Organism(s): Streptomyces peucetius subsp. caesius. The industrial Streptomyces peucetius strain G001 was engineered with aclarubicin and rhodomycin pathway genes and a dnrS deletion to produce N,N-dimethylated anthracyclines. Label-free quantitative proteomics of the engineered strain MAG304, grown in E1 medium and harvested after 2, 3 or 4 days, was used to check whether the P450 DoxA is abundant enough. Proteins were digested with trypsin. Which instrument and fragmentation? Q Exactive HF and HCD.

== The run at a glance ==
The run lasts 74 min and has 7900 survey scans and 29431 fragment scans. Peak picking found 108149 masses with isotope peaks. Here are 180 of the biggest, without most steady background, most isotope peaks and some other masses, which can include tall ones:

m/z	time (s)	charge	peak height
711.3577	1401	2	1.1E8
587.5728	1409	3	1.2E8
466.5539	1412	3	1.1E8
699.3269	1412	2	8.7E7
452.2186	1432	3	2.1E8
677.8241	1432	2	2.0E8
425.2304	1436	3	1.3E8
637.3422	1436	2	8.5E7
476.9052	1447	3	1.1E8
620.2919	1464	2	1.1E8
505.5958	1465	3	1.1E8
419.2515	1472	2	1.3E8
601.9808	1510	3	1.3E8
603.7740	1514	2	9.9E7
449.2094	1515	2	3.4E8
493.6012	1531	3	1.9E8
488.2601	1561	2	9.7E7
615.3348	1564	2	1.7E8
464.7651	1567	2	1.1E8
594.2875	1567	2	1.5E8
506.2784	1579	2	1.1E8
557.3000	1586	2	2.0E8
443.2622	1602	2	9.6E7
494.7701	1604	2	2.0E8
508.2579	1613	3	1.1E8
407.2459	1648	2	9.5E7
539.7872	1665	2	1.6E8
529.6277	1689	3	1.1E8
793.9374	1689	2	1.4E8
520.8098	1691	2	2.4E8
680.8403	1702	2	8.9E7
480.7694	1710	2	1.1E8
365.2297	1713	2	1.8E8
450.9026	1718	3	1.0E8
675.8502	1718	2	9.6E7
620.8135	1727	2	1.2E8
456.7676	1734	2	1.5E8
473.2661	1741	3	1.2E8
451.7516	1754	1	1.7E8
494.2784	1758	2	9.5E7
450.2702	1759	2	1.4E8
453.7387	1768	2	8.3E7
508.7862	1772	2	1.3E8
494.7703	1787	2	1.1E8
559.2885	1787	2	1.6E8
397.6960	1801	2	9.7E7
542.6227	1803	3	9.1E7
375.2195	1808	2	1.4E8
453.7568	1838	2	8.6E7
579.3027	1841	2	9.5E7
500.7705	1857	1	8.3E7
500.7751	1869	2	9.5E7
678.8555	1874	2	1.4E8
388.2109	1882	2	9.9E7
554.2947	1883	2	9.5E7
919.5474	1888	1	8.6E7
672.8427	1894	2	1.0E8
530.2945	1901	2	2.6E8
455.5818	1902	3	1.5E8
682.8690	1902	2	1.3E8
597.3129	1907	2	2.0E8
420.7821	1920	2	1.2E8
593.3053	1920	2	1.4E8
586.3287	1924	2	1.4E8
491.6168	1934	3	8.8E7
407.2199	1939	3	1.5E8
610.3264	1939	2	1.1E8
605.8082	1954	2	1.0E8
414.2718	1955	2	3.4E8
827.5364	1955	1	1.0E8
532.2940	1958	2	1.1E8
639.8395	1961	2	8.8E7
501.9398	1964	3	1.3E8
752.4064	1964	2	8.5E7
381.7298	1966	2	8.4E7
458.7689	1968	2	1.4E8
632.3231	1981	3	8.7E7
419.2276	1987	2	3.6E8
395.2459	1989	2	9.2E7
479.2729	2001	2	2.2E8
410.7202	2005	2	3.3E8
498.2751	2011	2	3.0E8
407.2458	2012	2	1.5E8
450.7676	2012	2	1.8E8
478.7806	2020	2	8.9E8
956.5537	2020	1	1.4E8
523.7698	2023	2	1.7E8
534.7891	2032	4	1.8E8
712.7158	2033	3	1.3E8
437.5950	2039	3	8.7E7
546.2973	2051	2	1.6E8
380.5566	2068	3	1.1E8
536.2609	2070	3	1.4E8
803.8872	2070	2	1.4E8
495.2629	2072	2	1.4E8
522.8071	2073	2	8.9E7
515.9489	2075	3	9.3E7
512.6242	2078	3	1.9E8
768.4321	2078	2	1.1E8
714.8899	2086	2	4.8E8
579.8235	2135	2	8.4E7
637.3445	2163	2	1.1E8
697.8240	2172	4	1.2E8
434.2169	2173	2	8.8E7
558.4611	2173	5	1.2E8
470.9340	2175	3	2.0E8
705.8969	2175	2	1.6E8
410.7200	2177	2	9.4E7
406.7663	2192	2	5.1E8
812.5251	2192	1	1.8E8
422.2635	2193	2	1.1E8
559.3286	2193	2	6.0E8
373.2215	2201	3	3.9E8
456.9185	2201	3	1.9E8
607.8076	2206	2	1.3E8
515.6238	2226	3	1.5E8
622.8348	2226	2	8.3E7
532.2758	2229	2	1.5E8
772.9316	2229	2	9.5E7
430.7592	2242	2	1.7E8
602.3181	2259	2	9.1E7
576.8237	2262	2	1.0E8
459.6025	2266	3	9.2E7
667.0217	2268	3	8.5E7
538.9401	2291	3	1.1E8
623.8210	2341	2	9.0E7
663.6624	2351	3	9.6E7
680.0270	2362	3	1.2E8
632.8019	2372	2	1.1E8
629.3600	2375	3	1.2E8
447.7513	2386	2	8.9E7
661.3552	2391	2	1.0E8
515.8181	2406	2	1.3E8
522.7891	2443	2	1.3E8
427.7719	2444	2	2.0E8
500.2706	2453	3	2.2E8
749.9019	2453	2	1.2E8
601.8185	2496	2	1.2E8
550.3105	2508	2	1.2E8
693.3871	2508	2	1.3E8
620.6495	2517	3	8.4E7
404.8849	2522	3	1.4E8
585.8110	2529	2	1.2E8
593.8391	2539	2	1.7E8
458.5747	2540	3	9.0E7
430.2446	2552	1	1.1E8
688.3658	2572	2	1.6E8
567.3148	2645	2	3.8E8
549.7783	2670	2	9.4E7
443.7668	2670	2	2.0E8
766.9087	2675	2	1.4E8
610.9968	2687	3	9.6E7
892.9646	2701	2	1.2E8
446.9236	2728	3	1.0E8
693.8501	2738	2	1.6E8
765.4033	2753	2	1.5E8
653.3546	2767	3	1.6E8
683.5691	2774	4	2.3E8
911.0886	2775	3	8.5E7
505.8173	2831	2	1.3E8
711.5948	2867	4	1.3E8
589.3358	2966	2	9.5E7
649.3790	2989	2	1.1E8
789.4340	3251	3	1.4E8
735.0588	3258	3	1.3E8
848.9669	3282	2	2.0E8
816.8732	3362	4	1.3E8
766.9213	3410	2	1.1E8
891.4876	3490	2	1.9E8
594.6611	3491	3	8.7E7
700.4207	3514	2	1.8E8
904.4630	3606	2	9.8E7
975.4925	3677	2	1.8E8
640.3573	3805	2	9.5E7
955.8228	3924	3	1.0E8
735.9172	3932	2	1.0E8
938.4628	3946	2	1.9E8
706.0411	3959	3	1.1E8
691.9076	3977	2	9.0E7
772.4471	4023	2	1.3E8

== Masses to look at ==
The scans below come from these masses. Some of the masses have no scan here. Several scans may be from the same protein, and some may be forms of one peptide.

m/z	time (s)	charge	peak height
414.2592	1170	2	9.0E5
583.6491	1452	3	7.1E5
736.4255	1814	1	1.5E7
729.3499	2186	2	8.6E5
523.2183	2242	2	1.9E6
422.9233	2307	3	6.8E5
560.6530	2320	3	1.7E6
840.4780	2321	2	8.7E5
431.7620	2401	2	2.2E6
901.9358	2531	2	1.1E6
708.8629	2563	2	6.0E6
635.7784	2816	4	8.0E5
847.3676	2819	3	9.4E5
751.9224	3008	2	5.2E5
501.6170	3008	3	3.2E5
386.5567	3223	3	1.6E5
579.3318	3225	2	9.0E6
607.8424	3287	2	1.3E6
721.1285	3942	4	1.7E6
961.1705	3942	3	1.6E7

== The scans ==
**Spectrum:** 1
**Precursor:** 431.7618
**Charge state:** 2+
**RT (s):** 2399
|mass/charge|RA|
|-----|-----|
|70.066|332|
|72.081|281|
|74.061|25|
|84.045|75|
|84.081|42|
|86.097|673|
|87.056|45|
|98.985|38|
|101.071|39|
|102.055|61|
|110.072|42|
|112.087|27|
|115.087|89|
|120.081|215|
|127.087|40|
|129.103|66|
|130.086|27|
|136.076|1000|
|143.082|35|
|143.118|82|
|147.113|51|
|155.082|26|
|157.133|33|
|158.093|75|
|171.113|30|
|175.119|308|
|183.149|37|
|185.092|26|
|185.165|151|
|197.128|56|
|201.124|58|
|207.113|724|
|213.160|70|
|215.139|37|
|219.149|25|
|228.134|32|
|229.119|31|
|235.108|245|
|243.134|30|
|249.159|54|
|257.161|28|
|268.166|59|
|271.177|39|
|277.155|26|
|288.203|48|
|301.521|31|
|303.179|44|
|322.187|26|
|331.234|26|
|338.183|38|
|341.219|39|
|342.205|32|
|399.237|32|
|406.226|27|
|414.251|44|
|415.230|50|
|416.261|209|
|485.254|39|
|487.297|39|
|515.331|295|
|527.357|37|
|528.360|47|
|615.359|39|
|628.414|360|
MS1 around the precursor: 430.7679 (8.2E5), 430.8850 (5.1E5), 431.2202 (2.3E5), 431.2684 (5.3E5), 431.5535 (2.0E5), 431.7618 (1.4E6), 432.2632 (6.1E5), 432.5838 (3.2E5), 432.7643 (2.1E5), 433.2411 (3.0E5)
Matched peaks: 175.119: y_1, 288.203: y_2, 416.261: y_3, 515.331: y_4, 628.414: y_5, 235.108: b_2, 158.093: y_1-NH3, 271.177: y_2-NH3, 399.237: y_3-NH3, 207.113: a_2, 185.165: int LV-CO, 213.160: int LV, 228.134: int VQ, 249.159: int YL-CO, 277.155: int YL, 341.219: int LVQ, 72.081: imm V, 84.045: imm Q-NH3, 86.097: imm L/I, 101.071: imm Q, 112.087: imm R-NH3, 136.076: imm Y
Match: AYLVQLR, confident
Source protein: HRDC domain-containing protein (OGH68_29145, A0ABY6IDP8)

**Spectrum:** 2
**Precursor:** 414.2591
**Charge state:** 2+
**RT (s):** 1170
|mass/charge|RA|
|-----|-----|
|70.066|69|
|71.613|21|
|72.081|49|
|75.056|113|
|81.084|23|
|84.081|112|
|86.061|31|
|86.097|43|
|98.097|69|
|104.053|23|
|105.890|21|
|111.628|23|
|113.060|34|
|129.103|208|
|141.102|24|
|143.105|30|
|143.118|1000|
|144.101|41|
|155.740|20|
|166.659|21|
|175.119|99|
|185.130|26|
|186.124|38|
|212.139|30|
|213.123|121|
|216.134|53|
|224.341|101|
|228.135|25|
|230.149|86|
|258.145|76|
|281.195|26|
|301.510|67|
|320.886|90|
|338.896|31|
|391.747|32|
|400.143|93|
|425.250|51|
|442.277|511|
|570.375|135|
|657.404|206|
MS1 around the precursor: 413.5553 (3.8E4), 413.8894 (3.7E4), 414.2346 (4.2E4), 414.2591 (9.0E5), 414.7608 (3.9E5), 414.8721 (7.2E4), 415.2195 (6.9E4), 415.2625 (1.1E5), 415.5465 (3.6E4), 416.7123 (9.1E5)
Matched peaks: none made
Match: no peptide assigned

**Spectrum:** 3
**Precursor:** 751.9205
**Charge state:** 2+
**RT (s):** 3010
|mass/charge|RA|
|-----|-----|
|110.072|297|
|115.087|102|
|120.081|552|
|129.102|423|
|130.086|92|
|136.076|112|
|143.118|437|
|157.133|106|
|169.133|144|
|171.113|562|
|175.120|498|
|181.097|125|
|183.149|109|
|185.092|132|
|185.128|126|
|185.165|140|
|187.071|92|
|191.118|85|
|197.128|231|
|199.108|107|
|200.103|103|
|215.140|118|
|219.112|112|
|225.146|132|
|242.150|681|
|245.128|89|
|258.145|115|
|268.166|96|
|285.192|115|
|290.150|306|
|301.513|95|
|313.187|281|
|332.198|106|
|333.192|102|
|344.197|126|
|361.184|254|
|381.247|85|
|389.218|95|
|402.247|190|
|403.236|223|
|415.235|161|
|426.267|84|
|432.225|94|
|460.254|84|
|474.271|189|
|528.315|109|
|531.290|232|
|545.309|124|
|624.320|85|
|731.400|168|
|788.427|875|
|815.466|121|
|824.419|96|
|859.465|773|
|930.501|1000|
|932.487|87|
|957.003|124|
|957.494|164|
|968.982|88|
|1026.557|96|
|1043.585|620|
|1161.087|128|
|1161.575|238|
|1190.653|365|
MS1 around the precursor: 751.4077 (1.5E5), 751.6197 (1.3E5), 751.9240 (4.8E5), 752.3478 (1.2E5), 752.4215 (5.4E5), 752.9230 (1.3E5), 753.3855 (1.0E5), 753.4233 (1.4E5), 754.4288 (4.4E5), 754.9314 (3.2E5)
Matched peaks: 175.120: y_1, 402.247: y_3, 531.290: y_4, 731.400: y_6, 788.427: y_7, 859.465: y_8, 930.501: y_9, 1043.585: y_10, 1190.653: y_11, 171.113: b_2, 242.150: b_3, 313.187: b_4, 460.254: b_5, 1026.557: y_10-NH3, 143.118: a_2, 285.192: a_4, 157.133: int LA-CO, 185.128: int LA, 191.118: int AF-CO, 200.103: int AAG, 219.112: int AF, 258.145: int GTV, 290.150: int AAF, 332.198: int AFL, 389.218: int VAAF, 403.236: int AAFL, 120.081: imm F
Match: AVAAFLAAGTVEVQR, confident

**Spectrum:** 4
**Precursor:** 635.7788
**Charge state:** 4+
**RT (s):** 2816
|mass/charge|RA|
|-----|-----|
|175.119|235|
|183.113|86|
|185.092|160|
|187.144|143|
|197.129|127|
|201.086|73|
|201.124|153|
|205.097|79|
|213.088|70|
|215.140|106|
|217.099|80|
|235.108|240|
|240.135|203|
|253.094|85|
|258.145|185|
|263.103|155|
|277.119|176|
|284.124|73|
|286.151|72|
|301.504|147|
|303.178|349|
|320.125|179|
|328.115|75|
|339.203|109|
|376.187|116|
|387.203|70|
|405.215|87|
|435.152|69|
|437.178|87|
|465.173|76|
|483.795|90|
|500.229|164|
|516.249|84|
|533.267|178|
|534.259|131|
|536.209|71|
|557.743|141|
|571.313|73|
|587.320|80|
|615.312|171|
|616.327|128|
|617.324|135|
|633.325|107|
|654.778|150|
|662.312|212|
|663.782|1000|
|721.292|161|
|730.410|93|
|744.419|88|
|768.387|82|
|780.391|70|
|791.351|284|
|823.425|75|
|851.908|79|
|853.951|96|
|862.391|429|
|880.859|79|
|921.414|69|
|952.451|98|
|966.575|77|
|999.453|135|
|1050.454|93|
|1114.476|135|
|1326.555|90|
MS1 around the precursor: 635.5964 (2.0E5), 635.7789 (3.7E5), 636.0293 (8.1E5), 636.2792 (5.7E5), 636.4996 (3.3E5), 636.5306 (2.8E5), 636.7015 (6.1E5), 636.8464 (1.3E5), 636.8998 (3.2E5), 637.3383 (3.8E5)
Matched peaks: 175.119: y_1, 303.178: y_2, 533.267: y_4, 662.312: y_5, 791.351: y_6, 862.391: y_7, 999.453: y_8, 500.229: y_8^2+, 1114.476: y_9, 557.743: y_9^2+, 1326.555: y_11, 663.782: y_11^2+, 721.292: y_12^2+, 880.859: y_15^2+, 258.145: b_2, 405.215: b_3, 534.259: b_4, 633.325: b_5, 780.391: b_6, 952.451: b_8, 286.151: y_2-NH3, 654.778: y_11-H2O^2+, 240.135: b_2-H2O, 387.203: b_3-H2O, 516.249: b_4-H2O, 615.312: b_5-H2O, 185.092: int DP-CO, 201.086: int AE, 205.097: int FG, 213.088: int DP, 235.108: int DF-CO, 253.094: int DH, 263.103: int DF, 277.119: int FE, 320.125: int FGD, 328.115: int DPD, 376.187: int FEV, 435.152: int GDFD, 465.173: int PDDH, 536.209: int PDDHA
Match: EKFEVFGDFDPDDHAEETEQR, confident

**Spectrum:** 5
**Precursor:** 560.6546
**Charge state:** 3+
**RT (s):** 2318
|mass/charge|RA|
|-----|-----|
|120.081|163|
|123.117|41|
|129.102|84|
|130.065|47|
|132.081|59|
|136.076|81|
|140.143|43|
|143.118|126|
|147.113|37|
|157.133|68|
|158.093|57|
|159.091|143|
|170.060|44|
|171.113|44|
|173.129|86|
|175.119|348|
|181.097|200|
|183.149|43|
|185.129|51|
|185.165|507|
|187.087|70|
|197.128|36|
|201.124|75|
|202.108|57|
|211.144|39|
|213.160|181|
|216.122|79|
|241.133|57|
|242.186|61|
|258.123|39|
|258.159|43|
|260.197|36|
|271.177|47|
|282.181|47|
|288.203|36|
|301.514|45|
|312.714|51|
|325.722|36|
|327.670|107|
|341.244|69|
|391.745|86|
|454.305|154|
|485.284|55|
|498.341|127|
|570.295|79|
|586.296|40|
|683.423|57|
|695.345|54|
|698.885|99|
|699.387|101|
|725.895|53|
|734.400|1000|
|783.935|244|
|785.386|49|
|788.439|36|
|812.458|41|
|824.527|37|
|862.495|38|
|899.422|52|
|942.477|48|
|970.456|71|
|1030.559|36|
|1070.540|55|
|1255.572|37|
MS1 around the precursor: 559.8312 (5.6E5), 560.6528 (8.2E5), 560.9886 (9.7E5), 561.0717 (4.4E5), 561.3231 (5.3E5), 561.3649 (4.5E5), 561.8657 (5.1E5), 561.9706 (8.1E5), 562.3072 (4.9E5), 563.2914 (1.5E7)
Matched peaks: 175.119: y_1, 288.203: y_2, 498.341: y_4, 683.423: y_6, 812.458: y_7, 1070.540: y_9, 698.885: y_12^2+, 734.400: y_13^2+, 783.935: y_14^2+, 213.160: b_2, 454.305: b_5, 158.093: y_1-NH3, 271.177: y_2-NH3, 725.895: y_13-NH3^2+, 185.165: a_2, 143.118: int VA-CO, 171.113: int VA, 183.149: int PL-CO, 211.144: int PL, 282.181: int APL, 699.387: y_12^2+ 13C
Match: IVAAVREEENAPLLR, confident
Source protein: Potassium channel family protein (OGH68_18905, A0ABY6IAU8)

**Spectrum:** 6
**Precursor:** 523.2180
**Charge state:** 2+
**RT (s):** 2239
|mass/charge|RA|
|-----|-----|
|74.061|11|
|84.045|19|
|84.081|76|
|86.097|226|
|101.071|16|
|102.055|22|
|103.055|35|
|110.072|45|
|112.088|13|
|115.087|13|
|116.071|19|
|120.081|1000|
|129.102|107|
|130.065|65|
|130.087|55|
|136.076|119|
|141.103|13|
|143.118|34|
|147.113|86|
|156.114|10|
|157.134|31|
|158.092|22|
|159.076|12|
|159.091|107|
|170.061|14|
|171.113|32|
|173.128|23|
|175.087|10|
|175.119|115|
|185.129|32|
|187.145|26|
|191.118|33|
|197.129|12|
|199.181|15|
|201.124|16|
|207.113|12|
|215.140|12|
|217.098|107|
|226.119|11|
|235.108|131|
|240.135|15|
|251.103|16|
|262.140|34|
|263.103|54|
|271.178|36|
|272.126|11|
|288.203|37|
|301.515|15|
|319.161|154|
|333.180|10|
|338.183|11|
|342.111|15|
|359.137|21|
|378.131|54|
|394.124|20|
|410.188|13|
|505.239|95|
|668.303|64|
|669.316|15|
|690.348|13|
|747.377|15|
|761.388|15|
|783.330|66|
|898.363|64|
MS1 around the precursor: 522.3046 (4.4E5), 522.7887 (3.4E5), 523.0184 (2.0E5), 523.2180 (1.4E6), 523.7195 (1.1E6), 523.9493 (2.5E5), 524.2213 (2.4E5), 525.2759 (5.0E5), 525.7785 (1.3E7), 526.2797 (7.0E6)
Matched peaks: 147.113: y_1, 262.140: y_2, 319.161: y_3, 505.239: y_4, 668.303: y_5, 783.330: y_6, 898.363: y_7, 263.103: b_2, 378.131: b_3, 129.102: y_1-H2O, 130.087: y_1-NH3, 235.108: a_2, 359.137: int WGD, 394.124: int DDY, 84.081: imm K-NH3, 120.081: imm F, 136.076: imm Y, 159.091: imm W
Match: FDDYWGDK, confident

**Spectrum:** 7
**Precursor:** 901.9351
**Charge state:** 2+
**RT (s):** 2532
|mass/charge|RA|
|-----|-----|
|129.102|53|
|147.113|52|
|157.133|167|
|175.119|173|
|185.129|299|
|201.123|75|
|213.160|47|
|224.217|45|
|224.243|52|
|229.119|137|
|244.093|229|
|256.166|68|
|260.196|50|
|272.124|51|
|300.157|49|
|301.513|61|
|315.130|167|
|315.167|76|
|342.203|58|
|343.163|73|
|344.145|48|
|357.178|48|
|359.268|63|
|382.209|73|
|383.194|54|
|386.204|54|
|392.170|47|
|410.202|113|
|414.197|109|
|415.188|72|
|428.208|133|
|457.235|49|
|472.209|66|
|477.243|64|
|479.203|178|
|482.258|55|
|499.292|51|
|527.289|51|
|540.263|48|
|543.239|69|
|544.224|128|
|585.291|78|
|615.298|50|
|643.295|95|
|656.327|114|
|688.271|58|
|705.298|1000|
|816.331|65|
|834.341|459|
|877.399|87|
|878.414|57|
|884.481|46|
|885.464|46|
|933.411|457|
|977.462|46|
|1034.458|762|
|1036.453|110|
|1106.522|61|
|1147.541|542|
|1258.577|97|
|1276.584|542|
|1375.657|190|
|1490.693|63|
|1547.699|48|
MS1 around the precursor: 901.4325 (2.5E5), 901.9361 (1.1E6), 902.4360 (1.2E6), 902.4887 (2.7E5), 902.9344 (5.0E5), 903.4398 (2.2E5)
Matched peaks: 175.119: y_1, 392.170: y_3, 479.203: y_4, 705.298: y_6, 834.341: y_7, 933.411: y_8, 1034.458: y_9, 1147.541: y_10, 1276.584: y_11, 1375.657: y_12, 1490.693: y_13, 1547.699: y_14, 185.129: b_2, 256.166: b_3, 656.327: b_7, 688.271: y_6-NH3, 816.331: y_7-H2O, 1258.577: y_11-H2O, 410.202: b_5-H2O, 157.133: a_2, 201.123: int TV, 229.119: int VE, 244.093: int AGD, 272.124: int GDV, 315.130: int AAGD, 342.203: int VEL, 343.163: int AGDV, 344.145: int DVE
Match: LAAGDVELTVEPESGC(cam)R, confident

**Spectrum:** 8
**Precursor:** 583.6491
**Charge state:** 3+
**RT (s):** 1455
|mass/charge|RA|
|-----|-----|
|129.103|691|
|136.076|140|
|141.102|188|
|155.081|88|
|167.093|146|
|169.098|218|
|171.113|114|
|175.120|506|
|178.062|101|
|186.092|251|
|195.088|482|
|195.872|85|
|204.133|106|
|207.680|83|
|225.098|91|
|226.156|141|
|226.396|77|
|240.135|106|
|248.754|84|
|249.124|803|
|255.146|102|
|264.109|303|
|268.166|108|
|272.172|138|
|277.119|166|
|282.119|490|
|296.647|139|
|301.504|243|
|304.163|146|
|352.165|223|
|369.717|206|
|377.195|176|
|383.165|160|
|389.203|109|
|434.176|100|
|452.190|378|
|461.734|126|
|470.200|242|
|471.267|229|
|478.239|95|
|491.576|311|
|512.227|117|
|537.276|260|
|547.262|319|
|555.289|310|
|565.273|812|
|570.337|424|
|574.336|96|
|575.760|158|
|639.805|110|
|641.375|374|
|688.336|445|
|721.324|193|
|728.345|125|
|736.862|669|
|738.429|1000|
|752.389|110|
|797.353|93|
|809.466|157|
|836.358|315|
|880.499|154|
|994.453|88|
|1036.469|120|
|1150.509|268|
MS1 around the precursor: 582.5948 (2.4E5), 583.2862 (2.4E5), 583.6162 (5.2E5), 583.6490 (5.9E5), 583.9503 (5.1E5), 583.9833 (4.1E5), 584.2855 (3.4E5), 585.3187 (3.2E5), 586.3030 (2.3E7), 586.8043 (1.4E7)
Matched peaks: 175.120: y_1, 272.172: y_2, 471.267: y_4, 570.337: y_5, 641.375: y_6, 738.429: y_7, 369.717: y_7^2+, 809.466: y_8, 880.499: y_9, 255.146: y_2-NH3, 461.734: b_9-H2O^2+, 240.135: int AAP, 268.166: int PAV
Match: QSKPPTTEAAPAVAQPR, confident

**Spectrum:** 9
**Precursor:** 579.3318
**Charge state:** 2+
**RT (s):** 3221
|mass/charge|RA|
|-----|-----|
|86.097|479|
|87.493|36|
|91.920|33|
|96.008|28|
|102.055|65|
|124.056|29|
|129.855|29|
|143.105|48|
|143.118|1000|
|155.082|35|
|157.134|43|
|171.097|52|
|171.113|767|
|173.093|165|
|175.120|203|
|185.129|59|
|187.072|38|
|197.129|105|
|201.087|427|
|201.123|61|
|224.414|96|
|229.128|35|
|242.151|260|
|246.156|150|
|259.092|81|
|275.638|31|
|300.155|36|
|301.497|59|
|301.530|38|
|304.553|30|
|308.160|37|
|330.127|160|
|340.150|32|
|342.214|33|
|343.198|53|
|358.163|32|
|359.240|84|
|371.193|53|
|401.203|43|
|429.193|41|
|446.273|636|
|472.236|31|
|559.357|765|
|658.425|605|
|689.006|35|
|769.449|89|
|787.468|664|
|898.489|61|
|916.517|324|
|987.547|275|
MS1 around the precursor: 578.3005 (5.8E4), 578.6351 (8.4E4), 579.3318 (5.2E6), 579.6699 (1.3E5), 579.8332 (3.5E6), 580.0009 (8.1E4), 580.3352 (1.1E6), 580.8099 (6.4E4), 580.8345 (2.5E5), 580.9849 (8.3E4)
Matched peaks: 175.120: y_1, 246.156: y_2, 359.240: y_3, 446.273: y_4, 559.357: y_5, 658.425: y_6, 787.468: y_7, 916.517: y_8, 987.547: y_9, 171.113: b_2, 242.151: b_3, 371.193: b_4, 229.128: y_2-NH3, 342.214: y_3-NH3, 143.118: a_2, 343.198: a_4, 157.134: int LA-CO, 173.093: int AE-CO, 185.129: int LA, 201.087: int AE, 201.123: int IS, 259.092: int EE, 340.150: int EEV-H2O, 358.163: int EEV, 86.097: imm L/I, 102.055: imm E
Match: GLAEEVISIAR, confident

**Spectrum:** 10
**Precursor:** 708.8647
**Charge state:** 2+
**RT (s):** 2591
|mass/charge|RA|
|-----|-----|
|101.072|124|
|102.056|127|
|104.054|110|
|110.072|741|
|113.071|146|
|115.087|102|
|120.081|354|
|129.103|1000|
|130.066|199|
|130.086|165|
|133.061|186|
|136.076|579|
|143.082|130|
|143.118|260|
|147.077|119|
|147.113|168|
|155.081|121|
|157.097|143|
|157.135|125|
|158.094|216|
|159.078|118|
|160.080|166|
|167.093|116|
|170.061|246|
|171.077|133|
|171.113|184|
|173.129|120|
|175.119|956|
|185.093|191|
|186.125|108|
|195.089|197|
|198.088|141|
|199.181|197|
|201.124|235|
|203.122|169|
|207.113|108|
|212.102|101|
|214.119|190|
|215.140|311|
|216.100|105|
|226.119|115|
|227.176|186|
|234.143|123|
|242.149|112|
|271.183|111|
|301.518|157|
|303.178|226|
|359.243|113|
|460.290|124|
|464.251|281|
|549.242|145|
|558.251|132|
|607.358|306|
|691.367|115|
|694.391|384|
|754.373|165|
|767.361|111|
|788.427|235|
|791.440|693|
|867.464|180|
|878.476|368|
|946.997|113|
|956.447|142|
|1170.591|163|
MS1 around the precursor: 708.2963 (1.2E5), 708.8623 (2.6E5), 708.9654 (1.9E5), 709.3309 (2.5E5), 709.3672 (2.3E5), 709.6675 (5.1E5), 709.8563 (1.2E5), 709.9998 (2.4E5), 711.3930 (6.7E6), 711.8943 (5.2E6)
Matched peaks: none made
Match: unidentified

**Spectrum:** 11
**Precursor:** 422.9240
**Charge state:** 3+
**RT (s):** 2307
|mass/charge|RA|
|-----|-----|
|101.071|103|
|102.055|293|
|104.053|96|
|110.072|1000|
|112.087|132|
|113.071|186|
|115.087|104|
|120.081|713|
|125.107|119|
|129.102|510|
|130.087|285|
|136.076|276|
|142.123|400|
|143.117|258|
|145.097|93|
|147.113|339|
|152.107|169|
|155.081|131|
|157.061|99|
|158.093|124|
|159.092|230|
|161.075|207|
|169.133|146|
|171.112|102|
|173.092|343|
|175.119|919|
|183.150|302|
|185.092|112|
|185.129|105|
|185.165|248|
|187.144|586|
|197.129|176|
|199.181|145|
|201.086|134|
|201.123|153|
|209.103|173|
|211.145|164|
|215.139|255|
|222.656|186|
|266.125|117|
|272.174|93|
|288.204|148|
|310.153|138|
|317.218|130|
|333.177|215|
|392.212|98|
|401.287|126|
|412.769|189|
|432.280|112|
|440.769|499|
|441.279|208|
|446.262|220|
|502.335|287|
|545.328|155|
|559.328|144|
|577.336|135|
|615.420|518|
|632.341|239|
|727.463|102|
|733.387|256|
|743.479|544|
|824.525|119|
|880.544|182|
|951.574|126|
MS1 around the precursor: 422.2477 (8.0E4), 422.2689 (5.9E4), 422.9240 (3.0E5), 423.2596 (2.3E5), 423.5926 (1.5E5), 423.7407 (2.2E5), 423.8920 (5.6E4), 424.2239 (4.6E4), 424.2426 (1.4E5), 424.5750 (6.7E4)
Matched peaks: 175.119: y_1, 288.204: y_2, 401.287: y_3, 502.335: y_4, 615.420: y_5, 743.479: y_6, 880.544: y_7, 440.769: y_7^2+, 951.574: y_8, 577.336: y_10^2+, 215.139: b_2, 158.093: y_1-NH3, 197.129: b_2-H2O, 187.144: a_2, 310.153: int TAH, 101.071: imm Q, 110.072: imm H, 112.087: imm R-NH3
Match: LTTAHQLTLLR, confident

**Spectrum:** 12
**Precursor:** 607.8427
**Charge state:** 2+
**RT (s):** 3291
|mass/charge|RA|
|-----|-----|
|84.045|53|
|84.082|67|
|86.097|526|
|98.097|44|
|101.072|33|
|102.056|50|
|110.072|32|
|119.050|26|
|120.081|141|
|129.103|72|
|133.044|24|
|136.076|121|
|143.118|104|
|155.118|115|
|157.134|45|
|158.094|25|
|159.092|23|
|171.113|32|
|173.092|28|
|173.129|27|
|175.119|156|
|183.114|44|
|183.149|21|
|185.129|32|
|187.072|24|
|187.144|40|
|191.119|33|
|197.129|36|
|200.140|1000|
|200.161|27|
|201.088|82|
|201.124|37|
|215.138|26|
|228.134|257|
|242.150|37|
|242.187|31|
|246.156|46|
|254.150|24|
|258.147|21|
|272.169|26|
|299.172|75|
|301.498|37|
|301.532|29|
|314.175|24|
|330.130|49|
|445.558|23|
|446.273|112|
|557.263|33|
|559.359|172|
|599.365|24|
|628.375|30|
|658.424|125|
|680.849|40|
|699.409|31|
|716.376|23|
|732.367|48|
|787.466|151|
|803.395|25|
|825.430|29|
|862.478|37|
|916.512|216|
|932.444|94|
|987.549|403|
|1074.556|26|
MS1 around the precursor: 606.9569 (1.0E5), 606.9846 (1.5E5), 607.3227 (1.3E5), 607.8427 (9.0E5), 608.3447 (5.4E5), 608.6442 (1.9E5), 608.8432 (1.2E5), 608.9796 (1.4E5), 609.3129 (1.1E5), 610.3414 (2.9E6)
Against scan 9, this peptide measures about 57.02 Da heavier. The peaks in common include scan 9's y_1, y_2, y_4, y_5, y_6, y_7, y_8 and y_9. Shifted by that mass: scan 9's b_2 to 228.134, b_3 to 299.172.
Matched peaks: 175.119: y_1, 246.156: y_2, 446.273: y_4, 559.359: y_5, 658.424: y_6, 787.466: y_7, 916.512: y_8, 987.549: y_9, 228.134: b_2, 299.172: b_3, 557.263: b_5, 158.094: y_1-NH3, 200.140: a_2, 157.134: int LA-CO, 173.092: int AE-CO, 173.129: int IS-CO, 183.114: int IS-H2O, 185.129: int LA, 201.088: int AE, 201.124: int IS, 330.130: int AEE, 84.045: imm E-H2O, 86.097: imm L/I, 102.056: imm E
Match: (cam)-GLAEEVISIAR, likely

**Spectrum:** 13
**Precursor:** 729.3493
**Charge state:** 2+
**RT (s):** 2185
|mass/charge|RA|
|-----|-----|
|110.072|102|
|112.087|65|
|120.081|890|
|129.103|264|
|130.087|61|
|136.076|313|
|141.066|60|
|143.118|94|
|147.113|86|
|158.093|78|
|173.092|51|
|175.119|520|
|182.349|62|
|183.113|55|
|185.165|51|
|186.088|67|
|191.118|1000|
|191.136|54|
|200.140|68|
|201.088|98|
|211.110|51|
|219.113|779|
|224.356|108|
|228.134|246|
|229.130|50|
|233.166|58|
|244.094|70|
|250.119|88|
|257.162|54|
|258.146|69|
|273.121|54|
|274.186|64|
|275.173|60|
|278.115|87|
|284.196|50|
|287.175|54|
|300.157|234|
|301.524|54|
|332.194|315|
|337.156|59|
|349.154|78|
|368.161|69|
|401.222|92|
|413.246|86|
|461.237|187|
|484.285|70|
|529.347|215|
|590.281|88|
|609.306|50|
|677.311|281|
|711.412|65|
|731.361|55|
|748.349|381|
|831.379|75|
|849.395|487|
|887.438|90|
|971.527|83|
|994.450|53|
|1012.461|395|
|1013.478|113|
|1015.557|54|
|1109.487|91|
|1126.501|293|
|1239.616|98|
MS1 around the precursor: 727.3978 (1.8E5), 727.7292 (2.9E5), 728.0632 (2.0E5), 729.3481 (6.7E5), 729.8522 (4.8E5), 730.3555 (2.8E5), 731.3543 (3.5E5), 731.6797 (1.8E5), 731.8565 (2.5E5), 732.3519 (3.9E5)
Matched peaks: 147.113: y_1, 275.173: y_2, 461.237: y_4, 590.281: y_5, 677.311: y_6, 748.349: y_7, 849.395: y_8, 1012.461: y_9, 219.113: b_2, 332.194: b_3, 609.306: b_5, 1126.501: b_10, 129.103: y_1-H2O, 130.087: y_1-NH3, 257.162: y_2-H2O, 258.146: y_2-NH3, 831.379: y_8-H2O, 994.450: y_9-H2O, 1109.487: b_10-NH3, 191.118: a_2, 158.093: int GQ-CO, 173.092: int TA, 186.088: int GQ, 200.140: int LN-CO, 228.134: int LN, 250.119: int NY-CO, 278.115: int NY, 120.081: imm F, 136.076: imm Y
Match: AFLNYTASEEGQK, confident
Source protein: Phosphate-binding protein (pstS, A0ABY6I9Z3)

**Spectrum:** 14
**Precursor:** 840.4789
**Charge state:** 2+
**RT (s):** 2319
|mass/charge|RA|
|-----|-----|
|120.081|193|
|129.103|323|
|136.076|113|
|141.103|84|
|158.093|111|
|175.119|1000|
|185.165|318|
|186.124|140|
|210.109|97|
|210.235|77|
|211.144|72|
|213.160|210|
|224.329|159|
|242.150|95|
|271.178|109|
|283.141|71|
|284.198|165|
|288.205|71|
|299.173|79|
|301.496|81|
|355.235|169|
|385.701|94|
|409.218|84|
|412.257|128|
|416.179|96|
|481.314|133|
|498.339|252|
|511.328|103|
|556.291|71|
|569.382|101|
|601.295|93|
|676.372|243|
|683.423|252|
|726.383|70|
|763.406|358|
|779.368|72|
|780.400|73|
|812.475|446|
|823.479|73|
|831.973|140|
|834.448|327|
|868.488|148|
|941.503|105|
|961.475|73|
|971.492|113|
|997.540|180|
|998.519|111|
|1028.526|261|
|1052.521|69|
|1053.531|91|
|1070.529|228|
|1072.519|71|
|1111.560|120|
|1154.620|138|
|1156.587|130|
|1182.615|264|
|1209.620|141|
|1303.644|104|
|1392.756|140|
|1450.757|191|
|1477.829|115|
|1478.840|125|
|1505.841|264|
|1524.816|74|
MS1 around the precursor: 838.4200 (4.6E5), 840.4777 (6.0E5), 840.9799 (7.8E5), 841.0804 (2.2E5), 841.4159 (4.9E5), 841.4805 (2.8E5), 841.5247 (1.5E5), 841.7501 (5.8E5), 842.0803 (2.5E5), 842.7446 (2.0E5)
Same neutral mass as scan 5, in a different charge state and at about the same time. The peaks in common include that scan's b_2, y_1, y_2, y_4, y_6, y_7 and y_9.
Matched peaks: 175.119: y_1, 288.205: y_2, 498.339: y_4, 569.382: y_5, 683.423: y_6, 812.475: y_7, 941.503: y_8, 1070.529: y_9, 213.160: b_2, 284.198: b_3, 355.235: b_4, 868.488: b_8, 997.540: b_9, 1111.560: b_10, 556.291: b_10^2+, 1182.615: b_11, 1392.756: b_13, 1505.841: b_14, 158.093: y_1-NH3, 271.178: y_2-NH3, 481.314: y_4-NH3, 1052.521: y_9-H2O, 1053.531: y_9-NH3, 1209.620: y_10-NH3, 1450.757: y_13-NH3, 185.165: a_2, 1154.620: a_11, 831.973: precursor-NH3^2+, 211.144: int PL, 242.150: int VAA, 283.141: int NAP
Match: IVAAVREEENAPLLR, confident
Source protein: Potassium channel family protein (OGH68_18905, A0ABY6IAU8)
Probably co-isolated: GKDDGKGGDQIFFQGHASPGIYAR (3+), giving 186.124: b_2, 409.218: y_3, 416.179: b_4, 601.295: b_6, 834.448: y_8, 1028.526: y_10, 1156.587: y_11

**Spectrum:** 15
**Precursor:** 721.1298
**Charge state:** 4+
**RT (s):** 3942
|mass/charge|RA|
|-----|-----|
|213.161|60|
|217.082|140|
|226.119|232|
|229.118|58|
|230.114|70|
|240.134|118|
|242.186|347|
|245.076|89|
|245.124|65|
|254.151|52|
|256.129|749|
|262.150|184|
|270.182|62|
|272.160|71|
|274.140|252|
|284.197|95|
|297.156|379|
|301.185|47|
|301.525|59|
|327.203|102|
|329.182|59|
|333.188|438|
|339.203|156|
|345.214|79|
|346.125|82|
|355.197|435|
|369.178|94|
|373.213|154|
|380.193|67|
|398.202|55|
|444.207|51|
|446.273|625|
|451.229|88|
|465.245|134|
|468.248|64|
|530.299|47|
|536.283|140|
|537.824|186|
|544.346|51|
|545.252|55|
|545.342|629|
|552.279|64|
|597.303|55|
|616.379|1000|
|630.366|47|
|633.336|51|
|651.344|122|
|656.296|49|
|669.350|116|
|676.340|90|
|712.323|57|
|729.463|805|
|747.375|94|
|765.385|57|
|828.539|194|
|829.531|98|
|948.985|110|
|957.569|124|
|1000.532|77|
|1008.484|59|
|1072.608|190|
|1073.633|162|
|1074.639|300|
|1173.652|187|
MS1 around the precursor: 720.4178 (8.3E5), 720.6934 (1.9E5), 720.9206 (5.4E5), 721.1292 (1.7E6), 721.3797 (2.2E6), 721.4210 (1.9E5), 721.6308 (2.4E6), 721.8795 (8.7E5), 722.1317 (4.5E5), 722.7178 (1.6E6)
Matched peaks: 262.150: y_2, 333.188: y_3, 446.273: y_4, 545.342: y_5, 616.379: y_6, 729.463: y_7, 828.539: y_8, 957.569: y_9, 1072.608: y_10, 1173.652: y_11, 274.140: b_3, 373.213: b_4, 669.350: b_7, 245.124: y_2-NH3, 256.129: b_3-H2O, 355.197: b_4-H2O, 651.344: b_7-H2O, 345.214: a_4, 213.161: int VI, 217.082: int DT, 226.119: int PQ, 229.118: int EV, 230.114: int AGT, 240.134: int APA, 245.076: int DE, 254.151: int ATV-H2O, 272.160: int ATV, 284.197: int VIA, 297.156: int PQA, 329.182: int TGGL, 346.125: int TDE, 398.202: int PAAGT, 465.245: int PQAPA, 536.283: int PQAPAA
Match: TATVPQAPAAGTAQDTGGLTDEVIAVLASR, probable

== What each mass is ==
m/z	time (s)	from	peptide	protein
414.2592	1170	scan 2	unassigned	-
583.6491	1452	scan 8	QSKPPTTEAAPAVAQPR	-
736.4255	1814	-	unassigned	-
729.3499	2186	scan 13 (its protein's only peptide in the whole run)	AFLNYTASEEGQK	pstS (rests on one peptide)
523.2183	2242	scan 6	FDDYWGDK	-
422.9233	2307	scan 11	LTTAHQLTLLR	-
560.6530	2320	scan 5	IVAAVREEENAPLLR	Potassium channel family protein (A0ABY6IAU8)
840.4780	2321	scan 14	IVAAVREEENAPLLR	Potassium channel family protein (A0ABY6IAU8)
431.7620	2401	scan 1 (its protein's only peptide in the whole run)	AYLVQLR	HRDC domain-containing protein (A0ABY6IDP8) (rests on one peptide)
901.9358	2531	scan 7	LAAGDVELTVEPESGC(cam)R	-
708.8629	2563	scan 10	unassigned	-
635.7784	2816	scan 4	EKFEVFGDFDPDDHAEETEQR	-
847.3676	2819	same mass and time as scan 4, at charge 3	EKFEVFGDFDPDDHAEETEQR	-
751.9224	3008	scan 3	AVAAFLAAGTVEVQR	-
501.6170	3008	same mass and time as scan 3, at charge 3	AVAAFLAAGTVEVQR	-
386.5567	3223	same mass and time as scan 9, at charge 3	GLAEEVISIAR	-
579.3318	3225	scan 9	GLAEEVISIAR	-
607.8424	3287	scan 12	(cam)-GLAEEVISIAR (uncertain)	-
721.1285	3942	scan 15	TATVPQAPAAGTAQDTGGLTDEVIAVLASR	-
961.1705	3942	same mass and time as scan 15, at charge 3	TATVPQAPAAGTAQDTGGLTDEVIAVLASR	-